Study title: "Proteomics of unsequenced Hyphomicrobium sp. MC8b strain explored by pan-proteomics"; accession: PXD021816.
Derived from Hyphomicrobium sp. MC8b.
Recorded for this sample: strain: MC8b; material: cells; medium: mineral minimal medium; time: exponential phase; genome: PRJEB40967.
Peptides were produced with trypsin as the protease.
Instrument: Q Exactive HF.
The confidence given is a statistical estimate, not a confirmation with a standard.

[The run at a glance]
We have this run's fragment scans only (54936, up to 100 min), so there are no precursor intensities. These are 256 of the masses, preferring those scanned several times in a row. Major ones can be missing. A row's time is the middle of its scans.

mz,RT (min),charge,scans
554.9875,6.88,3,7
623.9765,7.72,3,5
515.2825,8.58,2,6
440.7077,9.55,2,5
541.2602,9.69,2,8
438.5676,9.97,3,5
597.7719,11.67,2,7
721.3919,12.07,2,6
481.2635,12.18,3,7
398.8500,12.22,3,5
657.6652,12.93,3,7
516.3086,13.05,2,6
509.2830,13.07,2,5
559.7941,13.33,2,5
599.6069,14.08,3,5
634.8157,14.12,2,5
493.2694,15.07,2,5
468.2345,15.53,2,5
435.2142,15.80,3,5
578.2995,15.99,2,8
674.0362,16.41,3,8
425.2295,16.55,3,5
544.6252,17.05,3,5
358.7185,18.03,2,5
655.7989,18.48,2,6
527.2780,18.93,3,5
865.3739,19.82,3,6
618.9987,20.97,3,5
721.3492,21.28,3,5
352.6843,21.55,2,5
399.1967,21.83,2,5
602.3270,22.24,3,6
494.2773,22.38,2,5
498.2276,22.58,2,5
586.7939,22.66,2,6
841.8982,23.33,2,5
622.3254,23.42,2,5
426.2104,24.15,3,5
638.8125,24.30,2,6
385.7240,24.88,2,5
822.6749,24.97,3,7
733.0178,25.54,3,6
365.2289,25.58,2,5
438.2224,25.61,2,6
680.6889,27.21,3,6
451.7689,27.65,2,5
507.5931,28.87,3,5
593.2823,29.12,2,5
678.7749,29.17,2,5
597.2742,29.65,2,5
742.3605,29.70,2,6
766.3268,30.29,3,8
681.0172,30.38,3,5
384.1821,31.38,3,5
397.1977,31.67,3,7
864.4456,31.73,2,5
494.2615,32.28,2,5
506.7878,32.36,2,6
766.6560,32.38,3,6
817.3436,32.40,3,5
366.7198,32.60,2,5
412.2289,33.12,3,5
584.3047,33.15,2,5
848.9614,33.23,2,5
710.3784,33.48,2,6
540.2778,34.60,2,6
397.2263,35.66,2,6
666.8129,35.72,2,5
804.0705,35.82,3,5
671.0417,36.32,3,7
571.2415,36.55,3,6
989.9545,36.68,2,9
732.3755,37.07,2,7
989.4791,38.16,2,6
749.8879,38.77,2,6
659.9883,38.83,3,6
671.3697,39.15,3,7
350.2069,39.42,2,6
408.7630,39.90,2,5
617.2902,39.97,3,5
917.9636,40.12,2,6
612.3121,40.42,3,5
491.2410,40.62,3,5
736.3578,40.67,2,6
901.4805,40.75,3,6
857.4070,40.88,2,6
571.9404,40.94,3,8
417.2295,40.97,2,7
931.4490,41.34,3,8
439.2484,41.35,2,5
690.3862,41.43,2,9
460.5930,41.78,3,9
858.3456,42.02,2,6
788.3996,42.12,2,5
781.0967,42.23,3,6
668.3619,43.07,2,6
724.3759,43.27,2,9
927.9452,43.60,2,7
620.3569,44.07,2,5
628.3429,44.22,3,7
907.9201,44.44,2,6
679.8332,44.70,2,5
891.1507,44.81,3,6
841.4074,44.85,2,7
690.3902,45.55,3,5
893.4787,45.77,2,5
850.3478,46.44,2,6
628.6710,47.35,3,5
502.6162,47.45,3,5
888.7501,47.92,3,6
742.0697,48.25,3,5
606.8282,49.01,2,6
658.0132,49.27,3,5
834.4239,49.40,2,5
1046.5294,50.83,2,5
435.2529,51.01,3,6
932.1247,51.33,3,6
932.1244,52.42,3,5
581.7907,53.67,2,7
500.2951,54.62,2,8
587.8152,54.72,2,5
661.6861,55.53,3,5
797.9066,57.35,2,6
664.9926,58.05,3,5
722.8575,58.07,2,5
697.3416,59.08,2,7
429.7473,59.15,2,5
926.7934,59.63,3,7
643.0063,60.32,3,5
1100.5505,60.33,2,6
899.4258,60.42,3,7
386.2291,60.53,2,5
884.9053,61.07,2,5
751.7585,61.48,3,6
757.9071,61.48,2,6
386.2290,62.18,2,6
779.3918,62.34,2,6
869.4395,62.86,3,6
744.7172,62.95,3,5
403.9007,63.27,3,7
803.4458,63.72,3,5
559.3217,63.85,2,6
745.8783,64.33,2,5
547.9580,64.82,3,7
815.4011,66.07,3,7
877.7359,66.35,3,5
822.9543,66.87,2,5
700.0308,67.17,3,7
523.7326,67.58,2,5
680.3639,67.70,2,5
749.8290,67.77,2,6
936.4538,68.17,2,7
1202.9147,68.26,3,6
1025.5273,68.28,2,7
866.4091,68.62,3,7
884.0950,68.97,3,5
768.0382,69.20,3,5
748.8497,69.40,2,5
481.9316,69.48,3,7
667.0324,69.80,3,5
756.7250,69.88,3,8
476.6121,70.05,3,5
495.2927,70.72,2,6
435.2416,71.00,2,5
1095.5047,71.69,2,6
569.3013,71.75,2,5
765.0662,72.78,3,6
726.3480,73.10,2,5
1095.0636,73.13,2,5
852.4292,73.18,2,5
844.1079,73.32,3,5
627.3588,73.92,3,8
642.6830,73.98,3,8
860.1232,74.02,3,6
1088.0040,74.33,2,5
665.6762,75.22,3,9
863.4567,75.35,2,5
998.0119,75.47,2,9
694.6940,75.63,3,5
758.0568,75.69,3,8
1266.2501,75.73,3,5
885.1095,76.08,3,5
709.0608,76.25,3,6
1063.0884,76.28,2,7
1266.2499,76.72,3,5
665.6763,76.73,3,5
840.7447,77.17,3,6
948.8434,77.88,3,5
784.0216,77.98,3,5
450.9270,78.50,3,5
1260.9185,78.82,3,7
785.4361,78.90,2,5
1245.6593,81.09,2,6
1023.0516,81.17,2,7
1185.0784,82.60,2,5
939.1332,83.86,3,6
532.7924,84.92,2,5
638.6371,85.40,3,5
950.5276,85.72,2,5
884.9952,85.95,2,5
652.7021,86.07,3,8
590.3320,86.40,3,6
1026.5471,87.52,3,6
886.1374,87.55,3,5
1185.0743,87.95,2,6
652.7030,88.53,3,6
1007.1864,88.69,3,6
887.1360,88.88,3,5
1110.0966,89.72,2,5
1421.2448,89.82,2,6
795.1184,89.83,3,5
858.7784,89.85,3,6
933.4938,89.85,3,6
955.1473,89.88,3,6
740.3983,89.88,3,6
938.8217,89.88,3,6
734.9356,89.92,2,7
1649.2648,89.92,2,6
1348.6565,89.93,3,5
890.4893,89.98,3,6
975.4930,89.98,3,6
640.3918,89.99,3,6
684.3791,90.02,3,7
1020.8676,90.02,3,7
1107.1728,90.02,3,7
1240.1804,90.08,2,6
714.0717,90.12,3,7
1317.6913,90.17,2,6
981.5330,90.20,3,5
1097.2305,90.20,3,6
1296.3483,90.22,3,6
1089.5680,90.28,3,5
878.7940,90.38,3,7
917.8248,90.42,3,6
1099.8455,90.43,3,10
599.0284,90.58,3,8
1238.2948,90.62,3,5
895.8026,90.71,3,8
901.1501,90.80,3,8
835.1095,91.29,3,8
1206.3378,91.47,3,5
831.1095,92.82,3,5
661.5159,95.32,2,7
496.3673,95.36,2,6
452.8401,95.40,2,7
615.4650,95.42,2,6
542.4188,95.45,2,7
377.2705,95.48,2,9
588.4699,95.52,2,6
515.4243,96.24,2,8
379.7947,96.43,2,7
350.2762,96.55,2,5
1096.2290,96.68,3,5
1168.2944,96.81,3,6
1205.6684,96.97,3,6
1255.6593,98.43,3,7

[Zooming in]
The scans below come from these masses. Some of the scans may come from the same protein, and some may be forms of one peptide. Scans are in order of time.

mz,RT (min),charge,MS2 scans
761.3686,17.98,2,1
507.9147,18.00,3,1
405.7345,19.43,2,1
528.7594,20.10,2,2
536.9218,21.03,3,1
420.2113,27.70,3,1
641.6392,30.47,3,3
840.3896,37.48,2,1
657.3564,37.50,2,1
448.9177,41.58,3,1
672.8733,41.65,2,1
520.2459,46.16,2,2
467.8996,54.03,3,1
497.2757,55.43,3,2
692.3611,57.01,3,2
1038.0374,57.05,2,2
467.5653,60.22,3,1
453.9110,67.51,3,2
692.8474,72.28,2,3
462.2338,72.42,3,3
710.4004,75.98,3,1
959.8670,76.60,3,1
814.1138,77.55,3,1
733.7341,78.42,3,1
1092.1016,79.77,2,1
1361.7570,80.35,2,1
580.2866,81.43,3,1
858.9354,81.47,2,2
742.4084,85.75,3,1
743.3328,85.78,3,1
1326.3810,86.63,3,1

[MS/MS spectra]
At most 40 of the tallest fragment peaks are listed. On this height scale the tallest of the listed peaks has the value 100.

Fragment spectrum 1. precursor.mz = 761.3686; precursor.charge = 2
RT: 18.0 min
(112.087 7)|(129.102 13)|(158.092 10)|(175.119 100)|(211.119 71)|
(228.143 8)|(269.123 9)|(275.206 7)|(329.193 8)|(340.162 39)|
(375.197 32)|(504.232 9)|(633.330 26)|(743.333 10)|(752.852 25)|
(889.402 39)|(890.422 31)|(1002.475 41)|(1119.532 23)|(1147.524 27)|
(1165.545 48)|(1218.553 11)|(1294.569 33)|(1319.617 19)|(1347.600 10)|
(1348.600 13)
Possible identities:
* AREYLEQQEAER | 0.99
Peaks accounted for: 112.087 [Imm-R-NH3], 158.092 [y1-NH3], 175.119 [y1], 211.119 [b2-NH3], 228.143 [b2], 329.193 [a3], 340.162 [b3-NH3], 375.197 [y3], 504.232 [y4], 633.330 [b5], 743.333 [y6-NH3], 752.852 [parent-NH3^2], 889.402 [y7], 890.422 [b7], 1002.475 [y8], 1119.532 [a9], 1147.524 [b9], 1165.545 [y9], 1218.553 [b10], 1294.569 [y10], 1319.617 [a11], 1347.600 [b11], 1348.600 [b11 isotope]

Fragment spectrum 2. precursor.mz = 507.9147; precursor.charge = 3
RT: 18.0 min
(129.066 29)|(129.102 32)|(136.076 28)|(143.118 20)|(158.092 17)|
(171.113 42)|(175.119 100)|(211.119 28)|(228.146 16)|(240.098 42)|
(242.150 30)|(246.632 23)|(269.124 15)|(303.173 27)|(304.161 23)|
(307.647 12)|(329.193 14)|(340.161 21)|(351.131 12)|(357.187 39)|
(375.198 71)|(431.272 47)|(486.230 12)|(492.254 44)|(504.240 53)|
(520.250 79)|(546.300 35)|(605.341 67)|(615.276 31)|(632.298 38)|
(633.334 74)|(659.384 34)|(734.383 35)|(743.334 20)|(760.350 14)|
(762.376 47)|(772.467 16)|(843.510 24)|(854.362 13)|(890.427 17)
The same neutral mass as scan 1, in a different charge state and at about the same time. Shared peaks include scan 1's b2, b5, b7, y1, y3 and y4.
Possible identities:
* AREYLEQQEAER | 0.99
Peaks accounted for: 136.076 [Imm-Y], 158.092 [y1-NH3], 175.119 [y1], 211.119 [b2-NH3], 228.146 [b2], 304.161 [y2], 307.647 [y5-H2O^2], 329.193 [a3], 340.161 [b3-NH3], 357.187 [b3], 375.198 [y3], 486.230 [y4-H2O], 492.254 [a4], 504.240 [y4], 520.250 [b4], 605.341 [a5], 615.276 [y5-NH3], 632.298 [y5], 633.334 [b5], 734.383 [a6], 743.334 [y6-NH3], 760.350 [y6], 762.376 [b6], 890.427 [b7]

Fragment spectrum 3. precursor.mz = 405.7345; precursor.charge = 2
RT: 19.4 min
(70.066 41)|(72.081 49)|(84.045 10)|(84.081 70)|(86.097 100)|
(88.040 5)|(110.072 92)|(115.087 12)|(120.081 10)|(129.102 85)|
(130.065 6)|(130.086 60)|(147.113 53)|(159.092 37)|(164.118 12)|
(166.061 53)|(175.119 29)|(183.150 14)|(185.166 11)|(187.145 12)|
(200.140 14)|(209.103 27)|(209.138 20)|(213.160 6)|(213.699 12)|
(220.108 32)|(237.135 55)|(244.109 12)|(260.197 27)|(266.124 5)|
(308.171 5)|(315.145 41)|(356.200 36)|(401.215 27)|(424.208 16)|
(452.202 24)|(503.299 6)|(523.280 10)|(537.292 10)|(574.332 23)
Possible identities:
* VHAGWIK | 0.99
Peaks accounted for: 72.081 [Imm-V], 84.081 [Imm-K-NH3], 86.097 [Imm-L/I], 110.072 [Imm-H], 129.102 [y1-H2O], 130.086 [y1-NH3], 147.113 [y1], 159.092 [Imm-W], 209.103 [int(HA)], 209.138 [a2], 237.135 [b2], 244.109 [int(GW)], 260.197 [y2], 266.124 [int(HAG)], 308.171 [b3], 315.145 [int(AGW)], 356.200 [y6^2], 452.202 [int(HAGW)], 503.299 [y4], 574.332 [y5]

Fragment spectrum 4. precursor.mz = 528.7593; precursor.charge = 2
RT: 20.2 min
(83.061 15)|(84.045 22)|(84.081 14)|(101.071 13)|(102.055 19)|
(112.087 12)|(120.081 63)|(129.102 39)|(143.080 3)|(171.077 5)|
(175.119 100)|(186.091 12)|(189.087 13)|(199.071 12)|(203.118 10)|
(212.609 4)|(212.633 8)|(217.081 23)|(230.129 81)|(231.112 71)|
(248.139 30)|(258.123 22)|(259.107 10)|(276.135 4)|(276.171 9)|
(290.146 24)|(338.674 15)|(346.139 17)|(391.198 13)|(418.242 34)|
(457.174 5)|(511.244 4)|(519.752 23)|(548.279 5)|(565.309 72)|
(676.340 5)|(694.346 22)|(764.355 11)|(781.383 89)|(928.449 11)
Possible identities:
* QFAEYKDR | 0.75
* another sequence or form | 0.25
Peaks accounted for: 84.045 [Imm-E-H2O], 84.081 [Imm-K-NH3], 101.071 [a1], 102.055 [Imm-E], 112.087 [Imm-R-NH3], 120.081 [Imm-F], 175.119 [y1], 248.139 [a2], 258.123 [b2-H2O], 259.107 [b2-NH3], 276.135 [b2], 290.146 [y2], 391.198 [y6^2], 418.242 [y3], 519.752 [parent-H2O^2], 764.355 [y6-NH3], 781.383 [y6], 928.449 [y7]

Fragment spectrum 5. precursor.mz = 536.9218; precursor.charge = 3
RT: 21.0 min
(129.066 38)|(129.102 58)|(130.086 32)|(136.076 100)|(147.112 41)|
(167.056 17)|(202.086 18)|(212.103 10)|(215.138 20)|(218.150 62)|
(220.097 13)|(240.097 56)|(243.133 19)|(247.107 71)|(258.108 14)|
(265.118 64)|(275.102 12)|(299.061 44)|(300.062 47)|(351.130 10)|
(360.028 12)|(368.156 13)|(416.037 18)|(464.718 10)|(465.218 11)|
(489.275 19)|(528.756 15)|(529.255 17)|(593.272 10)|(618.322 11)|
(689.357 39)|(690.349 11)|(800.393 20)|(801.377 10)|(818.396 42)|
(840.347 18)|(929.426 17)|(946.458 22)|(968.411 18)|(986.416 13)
Possible identities:
* EYLEQQEAERDAK | 0.99
Peaks accounted for: 129.102 [y1-H2O], 130.086 [y1-NH3], 136.076 [Imm-Y], 147.112 [y1], 215.138 [int(LE-CO)], 218.150 [y2], 240.097 [int(EQ-H2O)], 243.133 [int(LE)], 258.108 [int(EQ)], 265.118 [a2], 275.102 [b2-H2O], 465.218 [y8-NH3^2], 489.275 [y4], 528.756 [y9-H2O^2], 529.255 [y9-H2O^2 isotope], 593.272 [y10-H2O^2], 618.322 [y5], 689.357 [y6], 800.393 [y7-H2O], 801.377 [y7-NH3], 818.396 [y7], 929.426 [y8-NH3], 946.458 [y8]

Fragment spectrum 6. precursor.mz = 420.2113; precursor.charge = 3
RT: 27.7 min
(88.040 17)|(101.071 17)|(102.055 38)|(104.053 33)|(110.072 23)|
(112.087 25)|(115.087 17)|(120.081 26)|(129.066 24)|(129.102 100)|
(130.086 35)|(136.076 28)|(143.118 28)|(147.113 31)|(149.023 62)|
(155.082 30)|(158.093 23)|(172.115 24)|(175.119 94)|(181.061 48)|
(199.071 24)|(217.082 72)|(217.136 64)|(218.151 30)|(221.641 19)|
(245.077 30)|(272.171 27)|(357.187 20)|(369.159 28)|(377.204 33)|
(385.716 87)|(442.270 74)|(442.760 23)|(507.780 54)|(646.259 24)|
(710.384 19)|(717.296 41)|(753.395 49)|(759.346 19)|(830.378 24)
Possible identities:
* DEMIPRENVR | 0.90
Peaks accounted for: 88.040 [a1], 102.055 [Imm-E], 104.053 [Imm-M], 112.087 [Imm-R-NH3], 158.093 [y1-NH3], 175.119 [y1], 217.082 [a2], 245.077 [b2], 377.204 [y6-NH3^2], 385.716 [y6^2], 507.780 [y8^2], 753.395 [y6-NH3]

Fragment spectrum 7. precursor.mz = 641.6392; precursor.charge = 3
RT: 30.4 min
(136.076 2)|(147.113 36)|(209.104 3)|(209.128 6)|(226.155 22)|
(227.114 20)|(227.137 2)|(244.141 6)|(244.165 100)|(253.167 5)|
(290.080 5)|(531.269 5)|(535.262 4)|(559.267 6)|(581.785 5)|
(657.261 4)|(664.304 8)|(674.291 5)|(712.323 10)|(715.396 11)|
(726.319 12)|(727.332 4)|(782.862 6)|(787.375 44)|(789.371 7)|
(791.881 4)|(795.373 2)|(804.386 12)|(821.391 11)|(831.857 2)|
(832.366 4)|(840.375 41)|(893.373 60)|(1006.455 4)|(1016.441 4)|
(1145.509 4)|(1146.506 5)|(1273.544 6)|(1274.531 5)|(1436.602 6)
Possible identities:
* SRYGAENDIRC(+57.02)EIDPK | 0.99
Peaks accounted for: 136.076 [Imm-Y], 147.113 [y1], 226.155 [y2-H2O], 227.114 [b2-NH3], 227.137 [y2-NH3], 244.141 [b2], 244.165 [y2], 290.080 [int(C(+57.02)E)], 535.262 [b5], 559.267 [int(IRC(+57.02)E)], 581.785 [b10^2], 664.304 [b6], 726.319 [b12^2], 782.862 [b13^2], 831.857 [b14-NH3^2], 840.375 [b14^2], 893.373 [b8], 1006.455 [b9]

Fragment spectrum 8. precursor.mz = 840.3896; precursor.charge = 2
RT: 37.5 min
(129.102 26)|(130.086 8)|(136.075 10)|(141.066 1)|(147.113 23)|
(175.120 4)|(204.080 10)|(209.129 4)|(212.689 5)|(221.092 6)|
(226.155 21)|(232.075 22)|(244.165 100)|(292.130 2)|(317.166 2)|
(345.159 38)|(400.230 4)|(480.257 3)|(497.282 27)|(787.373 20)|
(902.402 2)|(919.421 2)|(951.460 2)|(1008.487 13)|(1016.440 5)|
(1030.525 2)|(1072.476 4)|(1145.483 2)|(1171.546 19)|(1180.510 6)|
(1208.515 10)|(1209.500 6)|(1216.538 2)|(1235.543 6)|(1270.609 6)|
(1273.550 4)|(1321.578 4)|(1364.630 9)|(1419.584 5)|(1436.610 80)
Against scan 7, the neutral mass is about 243.13 Da lighter. The peaks in common include scan 7's y1 and y2. Moved by the same mass: that scan's b5 to 292.130 (b3 here).
Possible identities:
* YGAENDIRC(+57.02)EIDPK | 0.99
Peaks accounted for: 129.102 [y1-H2O], 130.086 [y1-NH3], 136.075 [Imm-Y], 147.113 [y1], 221.092 [b2], 226.155 [y2-H2O], 244.165 [y2], 292.130 [b3], 902.402 [b8-NH3], 919.421 [b8], 1030.525 [y8], 1180.510 [a10], 1208.515 [b10], 1321.578 [b11], 1419.584 [b12-NH3], 1436.610 [b12]

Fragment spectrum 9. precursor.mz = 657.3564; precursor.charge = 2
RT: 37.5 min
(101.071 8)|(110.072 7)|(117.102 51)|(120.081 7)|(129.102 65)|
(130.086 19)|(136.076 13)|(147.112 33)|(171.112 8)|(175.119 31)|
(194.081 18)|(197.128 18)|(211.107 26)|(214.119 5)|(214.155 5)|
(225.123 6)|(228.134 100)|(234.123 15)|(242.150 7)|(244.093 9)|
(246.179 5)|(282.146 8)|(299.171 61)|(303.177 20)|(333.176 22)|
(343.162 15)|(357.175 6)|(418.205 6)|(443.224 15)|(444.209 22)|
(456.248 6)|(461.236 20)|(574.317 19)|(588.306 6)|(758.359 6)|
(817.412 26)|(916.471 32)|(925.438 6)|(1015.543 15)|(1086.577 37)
Possible identities:
* VQAVVNELQGEK | 0.99
Peaks accounted for: 101.071 [Imm-Q], 129.102 [y1-H2O], 130.086 [y1-NH3], 147.112 [y1], 171.112 [int(AV)], 211.107 [b2-NH3], 214.119 [int(VN)], 214.155 [int(LQ-CO)], 228.134 [b2], 242.150 [int(LQ)], 244.093 [int(NE)], 282.146 [b3-NH3], 299.171 [b3], 333.176 [y3], 343.162 [int(VNE)], 357.175 [int(NEL)], 443.224 [y4-H2O], 444.209 [y4-NH3], 461.236 [y4], 574.317 [y5], 817.412 [y7], 916.471 [y8], 1015.543 [y9], 1086.577 [y10]

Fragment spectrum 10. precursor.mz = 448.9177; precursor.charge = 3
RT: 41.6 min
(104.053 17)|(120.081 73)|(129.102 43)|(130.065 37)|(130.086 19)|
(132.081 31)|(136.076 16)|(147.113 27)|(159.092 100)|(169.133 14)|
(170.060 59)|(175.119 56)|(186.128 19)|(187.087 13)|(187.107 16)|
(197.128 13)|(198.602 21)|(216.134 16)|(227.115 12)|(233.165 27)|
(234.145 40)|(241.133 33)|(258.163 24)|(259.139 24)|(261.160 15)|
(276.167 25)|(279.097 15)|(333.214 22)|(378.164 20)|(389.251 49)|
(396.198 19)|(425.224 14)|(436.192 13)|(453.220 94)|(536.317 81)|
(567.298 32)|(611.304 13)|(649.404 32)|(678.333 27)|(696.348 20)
Possible identities:
* EQRGPQIFLTR | 0.99
Peaks accounted for: 120.081 [Imm-F], 175.119 [y1], 198.602 [b3-H2O^2], 227.115 [b4-H2O^2], 233.165 [int(IF-CO)], 259.139 [y2-NH3], 261.160 [int(IF)], 276.167 [y2], 389.251 [y3], 396.198 [b3-H2O], 453.220 [b4-H2O], 536.317 [y4], 649.404 [y5], 678.333 [b6-H2O], 696.348 [b6]

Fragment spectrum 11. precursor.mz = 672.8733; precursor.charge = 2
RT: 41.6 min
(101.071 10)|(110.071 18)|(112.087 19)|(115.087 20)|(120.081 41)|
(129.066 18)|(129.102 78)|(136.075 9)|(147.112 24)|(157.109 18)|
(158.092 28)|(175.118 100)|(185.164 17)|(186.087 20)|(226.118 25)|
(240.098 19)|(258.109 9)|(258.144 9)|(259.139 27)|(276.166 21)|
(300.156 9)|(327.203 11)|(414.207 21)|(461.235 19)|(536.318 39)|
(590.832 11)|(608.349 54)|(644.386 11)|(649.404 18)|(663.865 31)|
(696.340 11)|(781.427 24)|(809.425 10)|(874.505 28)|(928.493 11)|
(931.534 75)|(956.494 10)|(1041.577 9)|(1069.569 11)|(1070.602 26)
Same neutral mass as scan 10, in a different charge state and at about the same time. Recurring here: scan 10's b6, y1, y2, y4 and y5.
Possible identities:
* EQRGPQIFLTR | 0.99
Peaks accounted for: 101.071 [Imm-Q], 112.087 [Imm-R-NH3], 120.081 [Imm-F], 157.109 [y1-H2O], 158.092 [y1-NH3], 175.118 [y1], 226.118 [int(PQ)], 240.098 [b2-H2O], 258.109 [b2], 259.139 [y2-NH3], 276.166 [y2], 414.207 [b3], 536.318 [y4], 608.349 [y10^2], 649.404 [y5], 663.865 [parent-H2O^2], 696.340 [b6], 781.427 [a7], 809.425 [b7], 874.505 [y7], 928.493 [a8], 931.534 [y8], 956.494 [b8], 1041.577 [a9], 1069.569 [b9], 1070.602 [y9-NH3]

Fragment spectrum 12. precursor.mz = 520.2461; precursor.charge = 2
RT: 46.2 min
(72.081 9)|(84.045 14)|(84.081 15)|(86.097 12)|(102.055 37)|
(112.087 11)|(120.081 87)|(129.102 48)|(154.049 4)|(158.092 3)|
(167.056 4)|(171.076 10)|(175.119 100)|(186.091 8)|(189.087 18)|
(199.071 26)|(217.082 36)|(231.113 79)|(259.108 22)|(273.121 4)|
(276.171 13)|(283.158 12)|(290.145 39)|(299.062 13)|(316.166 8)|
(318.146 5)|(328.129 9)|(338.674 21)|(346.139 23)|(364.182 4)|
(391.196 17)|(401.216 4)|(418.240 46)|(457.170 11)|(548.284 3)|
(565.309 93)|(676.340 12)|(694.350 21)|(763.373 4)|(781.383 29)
Possible identities:
* (-17.03)-QFAEYKDR | 0.55
* another sequence or form | 0.45
Peaks accounted for: 84.045 [a1], 84.081 [Imm-K-NH3], 102.055 [Imm-E], 112.087 [Imm-R-NH3], 120.081 [Imm-F], 158.092 [y1-NH3], 175.119 [y1], 231.113 [a2], 259.108 [b2], 273.121 [y2-NH3], 290.145 [y2], 391.196 [y6^2], 401.216 [y3-NH3], 418.240 [y3], 763.373 [y6-H2O], 781.383 [y6]

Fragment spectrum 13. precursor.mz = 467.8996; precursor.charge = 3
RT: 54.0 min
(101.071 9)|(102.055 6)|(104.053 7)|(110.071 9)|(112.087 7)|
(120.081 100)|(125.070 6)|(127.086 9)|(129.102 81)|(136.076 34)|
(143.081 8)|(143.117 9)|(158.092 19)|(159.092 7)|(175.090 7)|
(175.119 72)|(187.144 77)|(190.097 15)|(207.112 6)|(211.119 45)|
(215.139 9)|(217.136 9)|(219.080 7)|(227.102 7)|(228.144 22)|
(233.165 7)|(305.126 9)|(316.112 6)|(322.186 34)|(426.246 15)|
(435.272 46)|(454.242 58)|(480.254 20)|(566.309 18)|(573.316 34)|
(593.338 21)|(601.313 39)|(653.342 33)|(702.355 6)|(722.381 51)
Possible identities:
* ARPEFM(+15.99)SMLFR via the M+1 peak | 0.99
Peaks accounted for: 102.055 [Imm-E], 104.053 [Imm-M], 112.087 [Imm-R-NH3], 120.081 [Imm-F], 158.092 [y1-NH3], 175.119 [y1], 211.119 [b2-NH3], 219.080 [int(SM)], 227.102 [int(PE)], 228.144 [b2], 322.186 [y2], 426.246 [a4], 435.272 [y3], 454.242 [b4], 566.309 [y4], 573.316 [a5], 601.313 [b5], 653.342 [y5]

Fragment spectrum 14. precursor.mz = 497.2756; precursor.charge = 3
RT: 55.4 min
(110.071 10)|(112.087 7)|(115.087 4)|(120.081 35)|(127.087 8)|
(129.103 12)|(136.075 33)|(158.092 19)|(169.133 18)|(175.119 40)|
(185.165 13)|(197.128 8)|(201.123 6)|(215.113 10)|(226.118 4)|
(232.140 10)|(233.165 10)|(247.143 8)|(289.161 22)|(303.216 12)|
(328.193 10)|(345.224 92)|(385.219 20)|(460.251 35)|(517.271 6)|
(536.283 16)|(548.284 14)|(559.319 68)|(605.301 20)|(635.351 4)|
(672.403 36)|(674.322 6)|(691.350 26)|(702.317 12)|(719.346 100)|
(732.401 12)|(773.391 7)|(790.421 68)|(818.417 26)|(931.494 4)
Possible identities:
* RVEYGNVIVDLGR | 0.99
Peaks accounted for: 112.087 [Imm-R-NH3], 120.081 [b2-NH3^2], 136.075 [Imm-Y], 158.092 [y1-NH3], 175.119 [y1], 215.113 [y2-NH3], 232.140 [y2], 345.224 [y3], 385.219 [b3], 460.251 [y4], 548.284 [b4], 559.319 [y5], 605.301 [b5], 672.403 [y6], 691.350 [a6], 702.317 [b6-NH3], 719.346 [b6], 790.421 [a7], 818.417 [b7], 931.494 [b8]

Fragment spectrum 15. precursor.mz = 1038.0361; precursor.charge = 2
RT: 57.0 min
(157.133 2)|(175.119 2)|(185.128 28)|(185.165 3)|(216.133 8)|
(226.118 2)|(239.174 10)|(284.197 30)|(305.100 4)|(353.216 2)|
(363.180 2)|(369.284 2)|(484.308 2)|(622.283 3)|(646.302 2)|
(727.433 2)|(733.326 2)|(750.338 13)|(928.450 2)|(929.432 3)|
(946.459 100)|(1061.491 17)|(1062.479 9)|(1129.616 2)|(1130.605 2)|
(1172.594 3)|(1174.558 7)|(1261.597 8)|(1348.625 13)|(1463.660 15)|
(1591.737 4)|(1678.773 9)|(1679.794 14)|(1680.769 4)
Possible identities:
* IAVISKDSSIDPVGAC(+57.02)VGMR | 0.99
Peaks accounted for: 157.133 [a2], 175.119 [y1], 185.128 [b2], 216.133 [int(SK)], 284.197 [b3], 363.180 [y3], 484.308 [b5], 622.283 [y5], 727.433 [b7], 733.326 [y7-NH3], 750.338 [y7], 929.432 [y9-NH3], 946.459 [y9], 1061.491 [y10], 1129.616 [b11], 1174.558 [y11], 1261.597 [y12], 1348.625 [y13], 1463.660 [y14], 1591.737 [y15], 1678.773 [y16]

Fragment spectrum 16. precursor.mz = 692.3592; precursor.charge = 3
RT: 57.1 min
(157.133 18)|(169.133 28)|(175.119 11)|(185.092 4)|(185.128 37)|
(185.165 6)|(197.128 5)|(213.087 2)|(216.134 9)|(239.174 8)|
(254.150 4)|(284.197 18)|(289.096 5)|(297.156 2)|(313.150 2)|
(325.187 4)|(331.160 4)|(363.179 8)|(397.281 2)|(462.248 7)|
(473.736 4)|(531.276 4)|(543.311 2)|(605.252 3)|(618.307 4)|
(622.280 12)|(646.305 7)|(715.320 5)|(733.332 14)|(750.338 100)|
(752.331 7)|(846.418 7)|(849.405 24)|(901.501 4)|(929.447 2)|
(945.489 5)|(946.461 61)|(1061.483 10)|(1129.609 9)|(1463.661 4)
Same neutral mass as scan 15, at another charge and at about the same time. Recurring here: that scan's b11, y1, y3, y5, y7, y9, y10 and y14.
Possible identities:
* IAVISKDSSIDPVGAC(+57.02)VGMR | 0.99
Peaks accounted for: 157.133 [a2], 169.133 [int(PV-CO)], 175.119 [y1], 185.092 [int(DP-CO)], 185.128 [b2], 197.128 [int(PV)], 213.087 [int(DP)], 216.134 [int(SK)], 254.150 [int(PVG)], 284.197 [b3], 289.096 [int(GAC(+57.02))], 313.150 [int(SKD-H2O)], 325.187 [int(PVGA)], 331.160 [int(SKD)], 363.179 [y3], 397.281 [b4], 462.248 [y4], 473.736 [y9^2], 605.252 [y5-NH3], 622.280 [y5], 750.338 [y7], 849.405 [y8], 901.501 [b9], 946.461 [y9], 1061.483 [y10], 1129.609 [b11], 1463.661 [y14]

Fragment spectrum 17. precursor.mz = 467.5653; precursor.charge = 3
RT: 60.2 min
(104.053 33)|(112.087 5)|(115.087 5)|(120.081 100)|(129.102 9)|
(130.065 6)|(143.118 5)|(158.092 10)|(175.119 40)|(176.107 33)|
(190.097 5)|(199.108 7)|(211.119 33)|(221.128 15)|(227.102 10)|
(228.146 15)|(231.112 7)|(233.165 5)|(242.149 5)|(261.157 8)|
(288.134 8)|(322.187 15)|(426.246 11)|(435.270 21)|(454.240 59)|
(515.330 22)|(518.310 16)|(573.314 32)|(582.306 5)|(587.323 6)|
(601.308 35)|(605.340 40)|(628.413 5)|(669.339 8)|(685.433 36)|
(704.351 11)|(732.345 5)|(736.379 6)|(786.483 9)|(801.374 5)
Possible identities:
* ARPEFMSM(+15.99)LFR | 0.99
Peaks accounted for: 104.053 [Imm-M], 112.087 [Imm-R-NH3], 120.081 [Imm-F], 158.092 [y1-NH3], 175.119 [y1], 199.108 [int(PE-CO)], 211.119 [b2-NH3], 227.102 [int(PE)], 228.146 [b2], 322.187 [y2], 426.246 [a4], 435.270 [y3], 454.240 [b4], 518.310 [y4-CH4SO], 573.314 [a5], 582.306 [y4], 601.308 [b5], 605.340 [y5-CH4SO], 669.339 [y5], 704.351 [a6], 732.345 [b6], 736.379 [y6-CH4SO], 801.374 [b7-H2O]

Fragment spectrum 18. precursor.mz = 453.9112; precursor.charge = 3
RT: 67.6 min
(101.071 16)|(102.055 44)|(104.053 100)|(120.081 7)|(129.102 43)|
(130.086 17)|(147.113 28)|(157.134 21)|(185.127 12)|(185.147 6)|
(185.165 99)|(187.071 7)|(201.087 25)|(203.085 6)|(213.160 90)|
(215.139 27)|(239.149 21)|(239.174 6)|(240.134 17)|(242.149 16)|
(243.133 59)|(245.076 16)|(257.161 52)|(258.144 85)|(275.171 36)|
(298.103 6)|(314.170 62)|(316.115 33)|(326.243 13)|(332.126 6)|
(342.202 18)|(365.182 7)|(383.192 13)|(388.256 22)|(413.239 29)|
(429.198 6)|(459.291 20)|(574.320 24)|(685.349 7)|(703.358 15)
Possible identities:
* IVIEAMEDAIQK | 0.99
Peaks accounted for: 101.071 [Imm-Q], 102.055 [Imm-E], 104.053 [Imm-M], 129.102 [y1-H2O], 130.086 [y1-NH3], 147.113 [y1], 157.134 [int(AI-CO)], 185.127 [int(AI)], 185.165 [a2], 187.071 [int(DA)], 201.087 [int(EA)], 203.085 [int(AM)], 213.160 [b2], 215.139 [int(IE-CO)], 242.149 [int(IQ)], 243.133 [int(IE)], 245.076 [int(ED)], 257.161 [y2-H2O], 258.144 [y2-NH3], 275.171 [y2], 298.103 [int(EDA-H2O)], 314.170 [int(IEA)], 316.115 [int(EDA)], 326.243 [b3], 332.126 [int(EAM)], 342.202 [int(VIE)], 383.192 [y10^3], 388.256 [y3], 413.239 [int(VIEA)], 429.198 [int(EDAI)], 459.291 [y4], 574.320 [y5], 685.349 [y6-H2O], 703.358 [y6]

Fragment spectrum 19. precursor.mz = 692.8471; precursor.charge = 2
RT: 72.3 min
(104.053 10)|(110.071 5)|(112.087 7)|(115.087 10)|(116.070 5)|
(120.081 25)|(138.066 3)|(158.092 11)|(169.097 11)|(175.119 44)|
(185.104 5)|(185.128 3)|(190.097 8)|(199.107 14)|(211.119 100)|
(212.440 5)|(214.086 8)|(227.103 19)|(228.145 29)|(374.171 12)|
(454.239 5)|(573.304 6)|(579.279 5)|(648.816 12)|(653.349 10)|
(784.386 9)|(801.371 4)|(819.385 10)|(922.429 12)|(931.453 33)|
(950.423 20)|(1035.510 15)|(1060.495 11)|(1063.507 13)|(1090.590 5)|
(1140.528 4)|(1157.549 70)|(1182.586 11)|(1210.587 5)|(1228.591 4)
Against scan 17, this peptide measures about 15.99 Da lighter. The peaks in common include that scan's b2, b4 and y1. Shifted by that mass: scan 17's y5 to 653.349.
Possible identities:
* ARPEFMSMLFR | 0.99
Peaks accounted for: 104.053 [Imm-M], 112.087 [Imm-R-NH3], 120.081 [Imm-F], 158.092 [y1-NH3], 175.119 [y1], 199.107 [int(PE-CO)], 211.119 [b2-NH3], 227.103 [int(PE)], 228.145 [b2], 374.171 [int(PEF)], 454.239 [b4], 579.279 [y9^2], 648.816 [y10-NH3^2], 653.349 [y5], 784.386 [y6], 801.371 [b7-H2O], 819.385 [b7], 922.429 [a8], 931.453 [y7], 950.423 [b8], 1035.510 [a9], 1060.495 [y8], 1063.507 [b9], 1140.528 [y9-NH3], 1157.549 [y9], 1182.586 [a10], 1210.587 [b10]

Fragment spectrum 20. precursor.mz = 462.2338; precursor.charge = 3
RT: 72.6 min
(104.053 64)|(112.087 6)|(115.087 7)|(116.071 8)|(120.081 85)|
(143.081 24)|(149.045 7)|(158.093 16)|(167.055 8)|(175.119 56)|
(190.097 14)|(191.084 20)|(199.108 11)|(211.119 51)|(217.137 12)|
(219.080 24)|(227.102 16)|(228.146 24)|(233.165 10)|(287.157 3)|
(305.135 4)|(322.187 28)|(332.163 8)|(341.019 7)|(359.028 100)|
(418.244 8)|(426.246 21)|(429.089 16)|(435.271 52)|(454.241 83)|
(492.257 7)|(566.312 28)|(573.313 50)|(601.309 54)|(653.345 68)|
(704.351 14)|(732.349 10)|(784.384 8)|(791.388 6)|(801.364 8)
The same neutral mass as scan 19, in a different charge state and at about the same time. The peaks in common include that scan's b2, b4, y1, y5 and y6.
Possible identities:
* ARPEFMSMLFR | 0.99
Peaks accounted for: 104.053 [Imm-M], 112.087 [Imm-R-NH3], 120.081 [Imm-F], 158.093 [y1-NH3], 175.119 [y1], 191.084 [int(MS-CO)], 199.108 [int(PE-CO)], 211.119 [b2-NH3], 219.080 [int(MS)], 227.102 [int(PE)], 228.146 [b2], 322.187 [y2], 332.163 [int(SML)], 418.244 [y3-NH3], 426.246 [a4], 435.271 [y3], 454.241 [b4], 566.312 [y4], 573.313 [a5], 601.309 [b5], 653.345 [y5], 704.351 [a6], 732.349 [b6], 784.384 [y6], 801.364 [b7-H2O]

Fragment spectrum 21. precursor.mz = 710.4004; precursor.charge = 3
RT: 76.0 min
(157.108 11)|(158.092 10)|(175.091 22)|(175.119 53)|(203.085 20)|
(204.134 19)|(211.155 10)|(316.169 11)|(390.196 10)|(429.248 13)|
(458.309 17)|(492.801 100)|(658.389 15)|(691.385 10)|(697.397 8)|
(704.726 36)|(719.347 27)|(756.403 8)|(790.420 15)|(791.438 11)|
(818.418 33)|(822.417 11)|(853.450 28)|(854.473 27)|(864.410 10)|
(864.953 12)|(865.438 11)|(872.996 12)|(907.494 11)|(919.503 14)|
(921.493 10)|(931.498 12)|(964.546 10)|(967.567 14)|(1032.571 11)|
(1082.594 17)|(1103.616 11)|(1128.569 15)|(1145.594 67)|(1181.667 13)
Against scan 14, this peptide measures about 639.37 Da heavier. Shared peaks include scan 14's b6, b7, b8 and y1.
Possible identities:
* RVEYGNVIVDLGRAEGIIR | 0.99
Peaks accounted for: 157.108 [y1-H2O], 158.092 [y1-NH3], 175.119 [y1], 458.309 [y4], 492.801 [y9^2], 658.389 [y6], 704.726 [parent-NH3^3], 719.347 [b6], 790.420 [a7], 818.418 [b7], 864.953 [b16^2], 872.996 [y16^2], 921.493 [b17^2], 931.498 [b8], 967.567 [y9-NH3], 1082.594 [y10-NH3], 1128.569 [b10-NH3], 1145.594 [b10], 1181.667 [y11-NH3]

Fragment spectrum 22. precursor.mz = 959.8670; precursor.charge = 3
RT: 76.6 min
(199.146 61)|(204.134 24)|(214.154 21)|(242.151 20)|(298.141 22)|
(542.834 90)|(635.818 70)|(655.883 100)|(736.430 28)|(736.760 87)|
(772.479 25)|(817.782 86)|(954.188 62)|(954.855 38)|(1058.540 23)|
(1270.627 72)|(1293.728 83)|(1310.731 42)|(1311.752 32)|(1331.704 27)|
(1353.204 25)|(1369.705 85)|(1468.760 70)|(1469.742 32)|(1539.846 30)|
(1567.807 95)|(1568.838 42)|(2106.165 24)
Possible identities:
* VVLDEDSNRIEVVVPEAQLSLAIGRR | 0.90
Peaks accounted for: 199.146 [b2], 214.154 [int(QL-CO)], 242.151 [int(QL)], 298.141 [int(PEA)], 542.834 [y10^2], 635.818 [b11^2], 655.883 [y12^2], 772.479 [y7], 954.188 [parent-NH3^3], 1270.627 [b11], 1293.728 [y12-NH3], 1310.731 [y12], 1331.704 [y24-NH3^2], 1369.705 [b12], 1468.760 [b13], 1539.846 [a14], 1567.807 [b14]

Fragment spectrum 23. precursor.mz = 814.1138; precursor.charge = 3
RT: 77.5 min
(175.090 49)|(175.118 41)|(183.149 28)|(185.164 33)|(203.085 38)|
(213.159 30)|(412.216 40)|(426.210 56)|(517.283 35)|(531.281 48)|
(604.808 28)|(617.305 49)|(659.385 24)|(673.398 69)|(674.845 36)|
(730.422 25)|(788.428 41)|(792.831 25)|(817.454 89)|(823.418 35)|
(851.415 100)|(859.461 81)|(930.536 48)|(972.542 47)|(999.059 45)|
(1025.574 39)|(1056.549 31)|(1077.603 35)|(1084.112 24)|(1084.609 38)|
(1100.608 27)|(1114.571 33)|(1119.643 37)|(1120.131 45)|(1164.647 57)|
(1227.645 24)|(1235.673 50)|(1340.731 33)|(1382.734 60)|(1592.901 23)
Possible identities:
* AMAGISANRLELLQIADAVAREK | 0.90
Peaks accounted for: 175.090 [a2], 203.085 [b2], 426.210 [b5-H2O], 673.398 [y6], 788.428 [y7], 859.461 [y8], 972.542 [y9], 999.059 [y18^2], 1084.112 [y20^2], 1084.609 [y20^2 isotope], 1100.608 [y10], 1114.571 [b11], 1119.643 [y21^2], 1227.645 [b12], 1340.731 [b13]

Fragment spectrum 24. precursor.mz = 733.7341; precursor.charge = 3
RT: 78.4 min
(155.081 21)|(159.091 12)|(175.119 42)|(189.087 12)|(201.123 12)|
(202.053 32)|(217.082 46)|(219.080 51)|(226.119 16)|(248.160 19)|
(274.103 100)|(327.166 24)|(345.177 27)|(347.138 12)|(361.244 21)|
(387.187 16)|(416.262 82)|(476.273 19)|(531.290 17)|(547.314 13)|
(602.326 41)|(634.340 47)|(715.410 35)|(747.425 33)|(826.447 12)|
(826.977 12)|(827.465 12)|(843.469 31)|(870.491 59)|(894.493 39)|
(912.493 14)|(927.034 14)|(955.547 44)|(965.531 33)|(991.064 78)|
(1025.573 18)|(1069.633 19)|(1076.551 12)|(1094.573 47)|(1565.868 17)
Possible identities:
* AM(+15.99)AGISANRLELLQIADAVAR | 0.99
Peaks accounted for: 155.081 [b2-CH4SO], 175.119 [y1], 201.123 [int(IS)], 219.080 [b2], 226.119 [b3-CH4SO], 347.138 [b4], 416.262 [y4], 531.290 [y5], 602.326 [y6], 715.410 [y7], 826.447 [y8-NH3], 826.977 [y15^2], 843.469 [y8], 870.491 [y16^2], 927.034 [y17^2], 955.547 [y18^2], 991.064 [y19^2], 1069.633 [y10]

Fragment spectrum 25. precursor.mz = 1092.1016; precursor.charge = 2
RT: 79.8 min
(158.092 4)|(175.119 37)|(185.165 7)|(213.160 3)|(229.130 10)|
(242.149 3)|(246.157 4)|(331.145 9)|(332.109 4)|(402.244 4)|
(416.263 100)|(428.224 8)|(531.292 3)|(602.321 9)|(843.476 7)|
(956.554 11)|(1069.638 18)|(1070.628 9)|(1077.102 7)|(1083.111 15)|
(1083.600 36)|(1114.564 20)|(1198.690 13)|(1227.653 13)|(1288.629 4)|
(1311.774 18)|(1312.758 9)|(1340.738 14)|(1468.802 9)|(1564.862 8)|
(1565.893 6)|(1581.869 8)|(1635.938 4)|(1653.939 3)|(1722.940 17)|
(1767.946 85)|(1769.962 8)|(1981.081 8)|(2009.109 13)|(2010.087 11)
Relative to scan 24, this peptide measures about 15.99 Da lighter. Recurring here: scan 24's y1, y4, y5, y6, y8 and y10. Moved by the same mass: that scan's b4 to 331.145.
Possible identities:
* AMAGISANRLELLQIADAVAR | 0.99
Peaks accounted for: 158.092 [y1-NH3], 175.119 [y1], 229.130 [y2-NH3], 242.149 [int(LQ)], 246.157 [y2], 331.145 [b4], 416.263 [y4], 531.292 [y5], 602.321 [y6], 843.476 [y8], 956.554 [y9], 1069.638 [y10], 1083.111 [parent-H2O^2], 1083.600 [parent-NH3^2], 1114.564 [b11], 1198.690 [y11], 1227.653 [b12], 1311.774 [y12], 1340.738 [b13], 1468.802 [b14], 1564.862 [b15-NH3], 1581.869 [b15], 1635.938 [y15-NH3], 1722.940 [y16-NH3], 1767.946 [b17], 1981.081 [a20], 2009.109 [b20]

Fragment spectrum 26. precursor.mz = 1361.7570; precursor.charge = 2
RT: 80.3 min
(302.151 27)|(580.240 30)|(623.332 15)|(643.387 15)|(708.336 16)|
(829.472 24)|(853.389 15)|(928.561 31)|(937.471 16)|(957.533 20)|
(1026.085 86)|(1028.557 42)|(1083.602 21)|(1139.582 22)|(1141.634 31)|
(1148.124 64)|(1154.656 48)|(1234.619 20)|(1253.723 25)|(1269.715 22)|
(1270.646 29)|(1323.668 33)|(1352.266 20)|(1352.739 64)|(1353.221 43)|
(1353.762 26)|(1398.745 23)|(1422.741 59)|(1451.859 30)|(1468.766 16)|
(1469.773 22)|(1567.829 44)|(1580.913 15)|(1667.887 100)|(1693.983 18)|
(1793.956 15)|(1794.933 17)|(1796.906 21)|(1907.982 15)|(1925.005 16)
Possible identities:
* VVLDEDSNRIEVVVPEAQLSLAIGR via the M+1 peak | 0.90
Peaks accounted for: 928.561 [y9], 1026.085 [y19^2], 1083.602 [y20^2], 1148.124 [y21^2], 1154.656 [y11], 1253.723 [y12], 1270.646 [b11], 1352.739 [parent-NH3^2], 1451.859 [y14], 1468.766 [b13], 1469.773 [b13 isotope], 1567.829 [b14], 1580.913 [y15], 1693.983 [y16], 1793.956 [b16]

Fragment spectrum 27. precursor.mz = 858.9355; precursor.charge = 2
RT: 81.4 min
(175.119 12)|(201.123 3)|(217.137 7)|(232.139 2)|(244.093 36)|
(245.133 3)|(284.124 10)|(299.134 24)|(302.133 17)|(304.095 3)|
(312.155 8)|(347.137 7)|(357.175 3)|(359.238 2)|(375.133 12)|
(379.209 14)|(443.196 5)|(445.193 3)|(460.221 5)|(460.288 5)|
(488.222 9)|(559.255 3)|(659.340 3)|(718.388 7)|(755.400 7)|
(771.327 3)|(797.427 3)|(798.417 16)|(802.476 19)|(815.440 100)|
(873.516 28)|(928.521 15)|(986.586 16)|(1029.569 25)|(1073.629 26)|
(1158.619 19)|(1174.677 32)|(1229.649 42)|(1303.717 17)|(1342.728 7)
Possible identities:
* AGDMIAETLPPLEFGR | 0.99
Peaks accounted for: 175.119 [y1], 217.137 [int(MI-CO)], 232.139 [y2], 244.093 [b3], 245.133 [int(MI)], 304.095 [int(GDM)], 347.137 [a4], 375.133 [b4], 379.209 [y3], 460.221 [a5], 488.222 [b5], 559.255 [b6], 718.388 [y6], 771.327 [b8-H2O], 797.427 [y7-H2O], 798.417 [y7-NH3], 815.440 [y7], 928.521 [y8], 1029.569 [y9], 1158.619 [y10], 1229.649 [y11], 1342.728 [y12]
Another precursor seems to contribute: VSDLETSLATQLTALR (2+, m/z 859.47): 302.133 [b3], 359.238 [y3], 460.288 [y4], 802.476 [y7], 873.516 [y8], 1073.629 [y10], 1174.677 [y11], 1303.717 [y12]

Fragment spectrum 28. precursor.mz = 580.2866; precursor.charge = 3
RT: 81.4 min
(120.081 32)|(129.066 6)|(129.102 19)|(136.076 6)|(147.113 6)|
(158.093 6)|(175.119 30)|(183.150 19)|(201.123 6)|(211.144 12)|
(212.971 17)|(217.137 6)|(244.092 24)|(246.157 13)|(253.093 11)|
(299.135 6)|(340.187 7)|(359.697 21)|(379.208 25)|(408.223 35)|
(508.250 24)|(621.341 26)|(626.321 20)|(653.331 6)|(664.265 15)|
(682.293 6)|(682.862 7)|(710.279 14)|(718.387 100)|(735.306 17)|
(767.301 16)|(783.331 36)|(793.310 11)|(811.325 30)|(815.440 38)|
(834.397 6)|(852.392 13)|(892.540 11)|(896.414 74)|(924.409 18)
Compared with scan 27, this peptide measures about 21.98 Da heavier. Shared peaks include scan 27's b3, y1, y3, y6 and y7.
Possible identities:
* AGDMIAETLPPLEFGR, carrying a sodium ion in place of a proton (+21.982 Da) at an undetermined site | 0.90
Peaks accounted for: 120.081 [Imm-F], 129.066 [b2], 158.093 [y1-NH3], 175.119 [y1], 183.150 [int(LP-CO)], 211.144 [int(LP)], 244.092 [b3], 340.187 [int(PLE)], 359.697 [y6^2], 379.208 [y3], 408.223 [y7^2], 508.250 [y4], 621.341 [y5], 626.321 [y11^2], 682.862 [y12^2], 710.279 [b7], 718.387 [y6], 783.331 [a8], 793.310 [b8-H2O], 811.325 [b8], 815.440 [y7], 896.414 [a9], 924.409 [b9]

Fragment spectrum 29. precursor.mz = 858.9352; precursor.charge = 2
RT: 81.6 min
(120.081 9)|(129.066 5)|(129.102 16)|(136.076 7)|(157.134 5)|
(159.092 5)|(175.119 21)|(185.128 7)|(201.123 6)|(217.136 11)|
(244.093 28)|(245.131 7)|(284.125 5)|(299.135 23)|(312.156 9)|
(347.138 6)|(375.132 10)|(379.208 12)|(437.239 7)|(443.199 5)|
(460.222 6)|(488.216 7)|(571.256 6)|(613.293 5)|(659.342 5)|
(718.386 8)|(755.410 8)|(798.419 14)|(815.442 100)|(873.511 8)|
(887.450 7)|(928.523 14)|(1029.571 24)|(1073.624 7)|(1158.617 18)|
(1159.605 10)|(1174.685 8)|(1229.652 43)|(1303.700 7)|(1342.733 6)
Same precursor as scan 27 and at about the same time. Shared peaks include scan 27's y3, y6, y7, y8, y9, y10, y11 and y12.
Possible identities:
* AGDMIAETLPPLEFGR | 0.99
Peaks accounted for: 120.081 [Imm-F], 129.066 [b2], 157.134 [int(IA-CO)], 175.119 [y1], 185.128 [int(IA)], 217.136 [int(MI-CO)], 244.093 [b3], 245.131 [int(MI)], 347.138 [a4], 375.132 [b4], 379.208 [y3], 437.239 [int(PPLE)], 460.222 [a5], 488.216 [b5], 718.386 [y6], 798.419 [y7-NH3], 815.442 [y7], 928.523 [y8], 1029.571 [y9], 1158.617 [y10], 1229.652 [y11], 1342.733 [y12]

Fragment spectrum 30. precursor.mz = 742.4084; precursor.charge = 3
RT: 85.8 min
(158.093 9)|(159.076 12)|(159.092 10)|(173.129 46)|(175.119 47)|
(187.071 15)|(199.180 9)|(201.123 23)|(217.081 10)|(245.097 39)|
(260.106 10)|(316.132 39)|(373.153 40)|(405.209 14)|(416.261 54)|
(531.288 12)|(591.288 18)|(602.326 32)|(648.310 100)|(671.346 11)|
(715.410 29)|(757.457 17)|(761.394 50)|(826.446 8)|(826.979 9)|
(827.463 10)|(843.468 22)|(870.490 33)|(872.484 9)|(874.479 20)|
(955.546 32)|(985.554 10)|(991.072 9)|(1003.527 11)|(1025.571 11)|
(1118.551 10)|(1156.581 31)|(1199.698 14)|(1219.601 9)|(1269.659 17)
Relative to scan 25, this peptide measures about 42.01 Da heavier. Shared peaks include that scan's y1, y4, y5, y6 and y8. Moved by the same mass: that scan's b4 to 373.153, b11 to 1156.581, b12 to 1269.659.
Possible identities:
* (+42.01)-AMAGISANRLELLQIADAVAR | 0.99
Peaks accounted for: 158.093 [y1-NH3], 159.076 [int(SA)], 175.119 [y1], 187.071 [int(AD)], 245.097 [b2], 260.106 [int(MAG)], 316.132 [b3], 373.153 [b4], 416.261 [y4], 531.288 [y5], 602.326 [y6], 715.410 [y7], 826.446 [y8-NH3], 826.979 [y15^2], 843.468 [y8], 870.490 [y16^2], 955.546 [y18^2], 991.072 [y19^2], 1156.581 [b11], 1269.659 [b12]
Another precursor seems to contribute: TVEDFADC(+57.02)ATDELIGWTER (3+, m/z 743.33): 201.123 [b2], 405.209 [y3], 591.288 [y4], 648.310 [y5], 761.394 [y6], 874.479 [y7], 1003.527 [y8], 1118.551 [y9], 1219.601 [y10]

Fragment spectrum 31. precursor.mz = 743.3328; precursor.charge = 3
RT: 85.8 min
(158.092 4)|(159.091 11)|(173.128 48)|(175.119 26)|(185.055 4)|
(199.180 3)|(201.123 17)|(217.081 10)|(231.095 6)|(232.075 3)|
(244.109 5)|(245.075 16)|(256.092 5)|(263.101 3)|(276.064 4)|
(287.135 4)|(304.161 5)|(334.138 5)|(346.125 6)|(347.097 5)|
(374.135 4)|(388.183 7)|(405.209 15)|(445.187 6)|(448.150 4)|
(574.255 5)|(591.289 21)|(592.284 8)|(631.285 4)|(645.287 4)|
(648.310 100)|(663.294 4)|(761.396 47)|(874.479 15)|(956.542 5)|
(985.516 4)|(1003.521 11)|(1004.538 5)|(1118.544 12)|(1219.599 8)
Possible identities:
* TVEDFADC(+57.02)ATDELIGWTER | 0.99
Peaks accounted for: 158.092 [y1-NH3], 159.091 [Imm-W], 173.128 [a2], 175.119 [y1], 201.123 [b2], 217.081 [int(TD)], 231.095 [int(TE)], 232.075 [int(C(+57.02)A)], 244.109 [int(GW)], 245.075 [int(ED)], 263.101 [int(DF)], 276.064 [int(DC(+57.02))], 287.135 [y2-NH3], 304.161 [y2], 334.138 [int(DFA)], 346.125 [int(TDE)], 388.183 [y3-NH3], 405.209 [y3], 448.150 [int(DC(+57.02)AT)], 574.255 [b5-H2O], 591.289 [y4], 631.285 [y5-NH3], 645.287 [b6-H2O], 648.310 [y5], 663.294 [b6], 761.396 [y6], 874.479 [y7], 985.516 [y8-H2O], 1003.521 [y8], 1118.544 [y9], 1219.599 [y10]

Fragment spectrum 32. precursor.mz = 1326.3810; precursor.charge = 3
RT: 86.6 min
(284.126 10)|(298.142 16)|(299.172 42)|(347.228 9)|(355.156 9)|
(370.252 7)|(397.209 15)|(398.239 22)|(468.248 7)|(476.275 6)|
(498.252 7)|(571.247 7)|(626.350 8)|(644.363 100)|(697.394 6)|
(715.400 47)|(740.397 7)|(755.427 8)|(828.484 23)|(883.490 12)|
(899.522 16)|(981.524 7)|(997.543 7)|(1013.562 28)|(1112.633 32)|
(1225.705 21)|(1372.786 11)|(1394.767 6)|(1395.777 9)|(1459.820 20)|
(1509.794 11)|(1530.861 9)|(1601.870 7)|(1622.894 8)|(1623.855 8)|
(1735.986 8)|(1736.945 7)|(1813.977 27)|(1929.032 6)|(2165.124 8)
Possible identities:
* VQAVVNELQGEKVDIIQWNPDAASFIVNALAPAEVTK | 0.90
Peaks accounted for: 284.126 [int(PDA)], 298.142 [int(PAE)], 299.172 [b3], 347.228 [y3], 397.209 [int(PAEV)], 398.239 [b4], 476.275 [y4], 626.350 [y6-H2O], 644.363 [y6], 697.394 [y7-H2O], 715.400 [y7], 740.397 [b7], 828.484 [y8], 899.522 [y9], 981.524 [b9], 1013.562 [y10], 1112.633 [y11], 1225.705 [y12], 1372.786 [y13], 1394.767 [b13], 1395.777 [b13 isotope], 1459.820 [y14], 1509.794 [b14], 1530.861 [y15], 1601.870 [y16], 1622.894 [b15], 1735.986 [b16], 1813.977 [y18]

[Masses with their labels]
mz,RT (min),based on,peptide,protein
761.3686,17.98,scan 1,AREYLEQQEAER,nusA
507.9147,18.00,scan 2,AREYLEQQEAER,nusA
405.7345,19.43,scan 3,VHAGWIK,nusA
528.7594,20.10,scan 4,QFAEYKDR (uncertain),"nusA, if the peptide is right"
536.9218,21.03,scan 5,EYLEQQEAERDAK,nusA
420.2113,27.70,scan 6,DEMIPRENVR,nusA
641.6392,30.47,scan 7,SRYGAENDIRC(+57.02)EIDPK,nusA
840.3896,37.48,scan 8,YGAENDIRC(+57.02)EIDPK,nusA
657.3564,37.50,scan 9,VQAVVNELQGEK,nusA
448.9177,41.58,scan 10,EQRGPQIFLTR,nusA
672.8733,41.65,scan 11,EQRGPQIFLTR,nusA
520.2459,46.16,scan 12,(-17.03)-QFAEYKDR (uncertain),"nusA, if the peptide is right"
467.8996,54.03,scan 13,ARPEFM(+15.99)SMLFR via the M+1 peak,a variant or close relative of nusA
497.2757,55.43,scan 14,RVEYGNVIVDLGR,nusA
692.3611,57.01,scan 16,IAVISKDSSIDPVGAC(+57.02)VGMR,nusA
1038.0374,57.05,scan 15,IAVISKDSSIDPVGAC(+57.02)VGMR,nusA
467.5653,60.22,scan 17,ARPEFMSM(+15.99)LFR,a variant or close relative of nusA
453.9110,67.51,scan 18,IVIEAMEDAIQK,nusA
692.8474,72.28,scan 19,ARPEFMSMLFR,a variant or close relative of nusA
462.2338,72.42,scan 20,ARPEFMSMLFR,a variant or close relative of nusA
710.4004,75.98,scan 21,RVEYGNVIVDLGRAEGIIR,nusA
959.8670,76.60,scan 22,VVLDEDSNRIEVVVPEAQLSLAIGRR,nusA
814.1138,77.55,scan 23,AMAGISANRLELLQIADAVAREK,nusA
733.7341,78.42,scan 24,AM(+15.99)AGISANRLELLQIADAVAR,nusA
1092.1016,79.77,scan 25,AMAGISANRLELLQIADAVAR,nusA
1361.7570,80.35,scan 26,VVLDEDSNRIEVVVPEAQLSLAIGR via the M+1 peak,nusA
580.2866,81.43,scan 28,AGDMIAETLPPLEFGR + a sodium ion in place of a proton (+21.982 Da) (site open),nusA
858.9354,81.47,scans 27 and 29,AGDMIAETLPPLEFGR,nusA
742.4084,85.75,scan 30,(+42.01)-AMAGISANRLELLQIADAVAR,nusA
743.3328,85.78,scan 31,TVEDFADC(+57.02)ATDELIGWTER,a variant or close relative of nusA
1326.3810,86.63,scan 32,VQAVVNELQGEKVDIIQWNPDAASFIVNALAPAEVTK,nusA

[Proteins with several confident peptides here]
- Scans 1, 2, 3, 5, 6, 7, 8, 9, 10, 11, 13, 14, 15, 16, 17, 18, 19, 20, 21, 22, 23, 24, 25, 26, 27, 28, 29, 30, 31 and 32: 20 peptides of Transcription termination/antitermination protein NusA (nusA, N0BCN7, Hyphomicrobium denitrificans) or of its close relatives. Scans 4 and 12 may belong here too.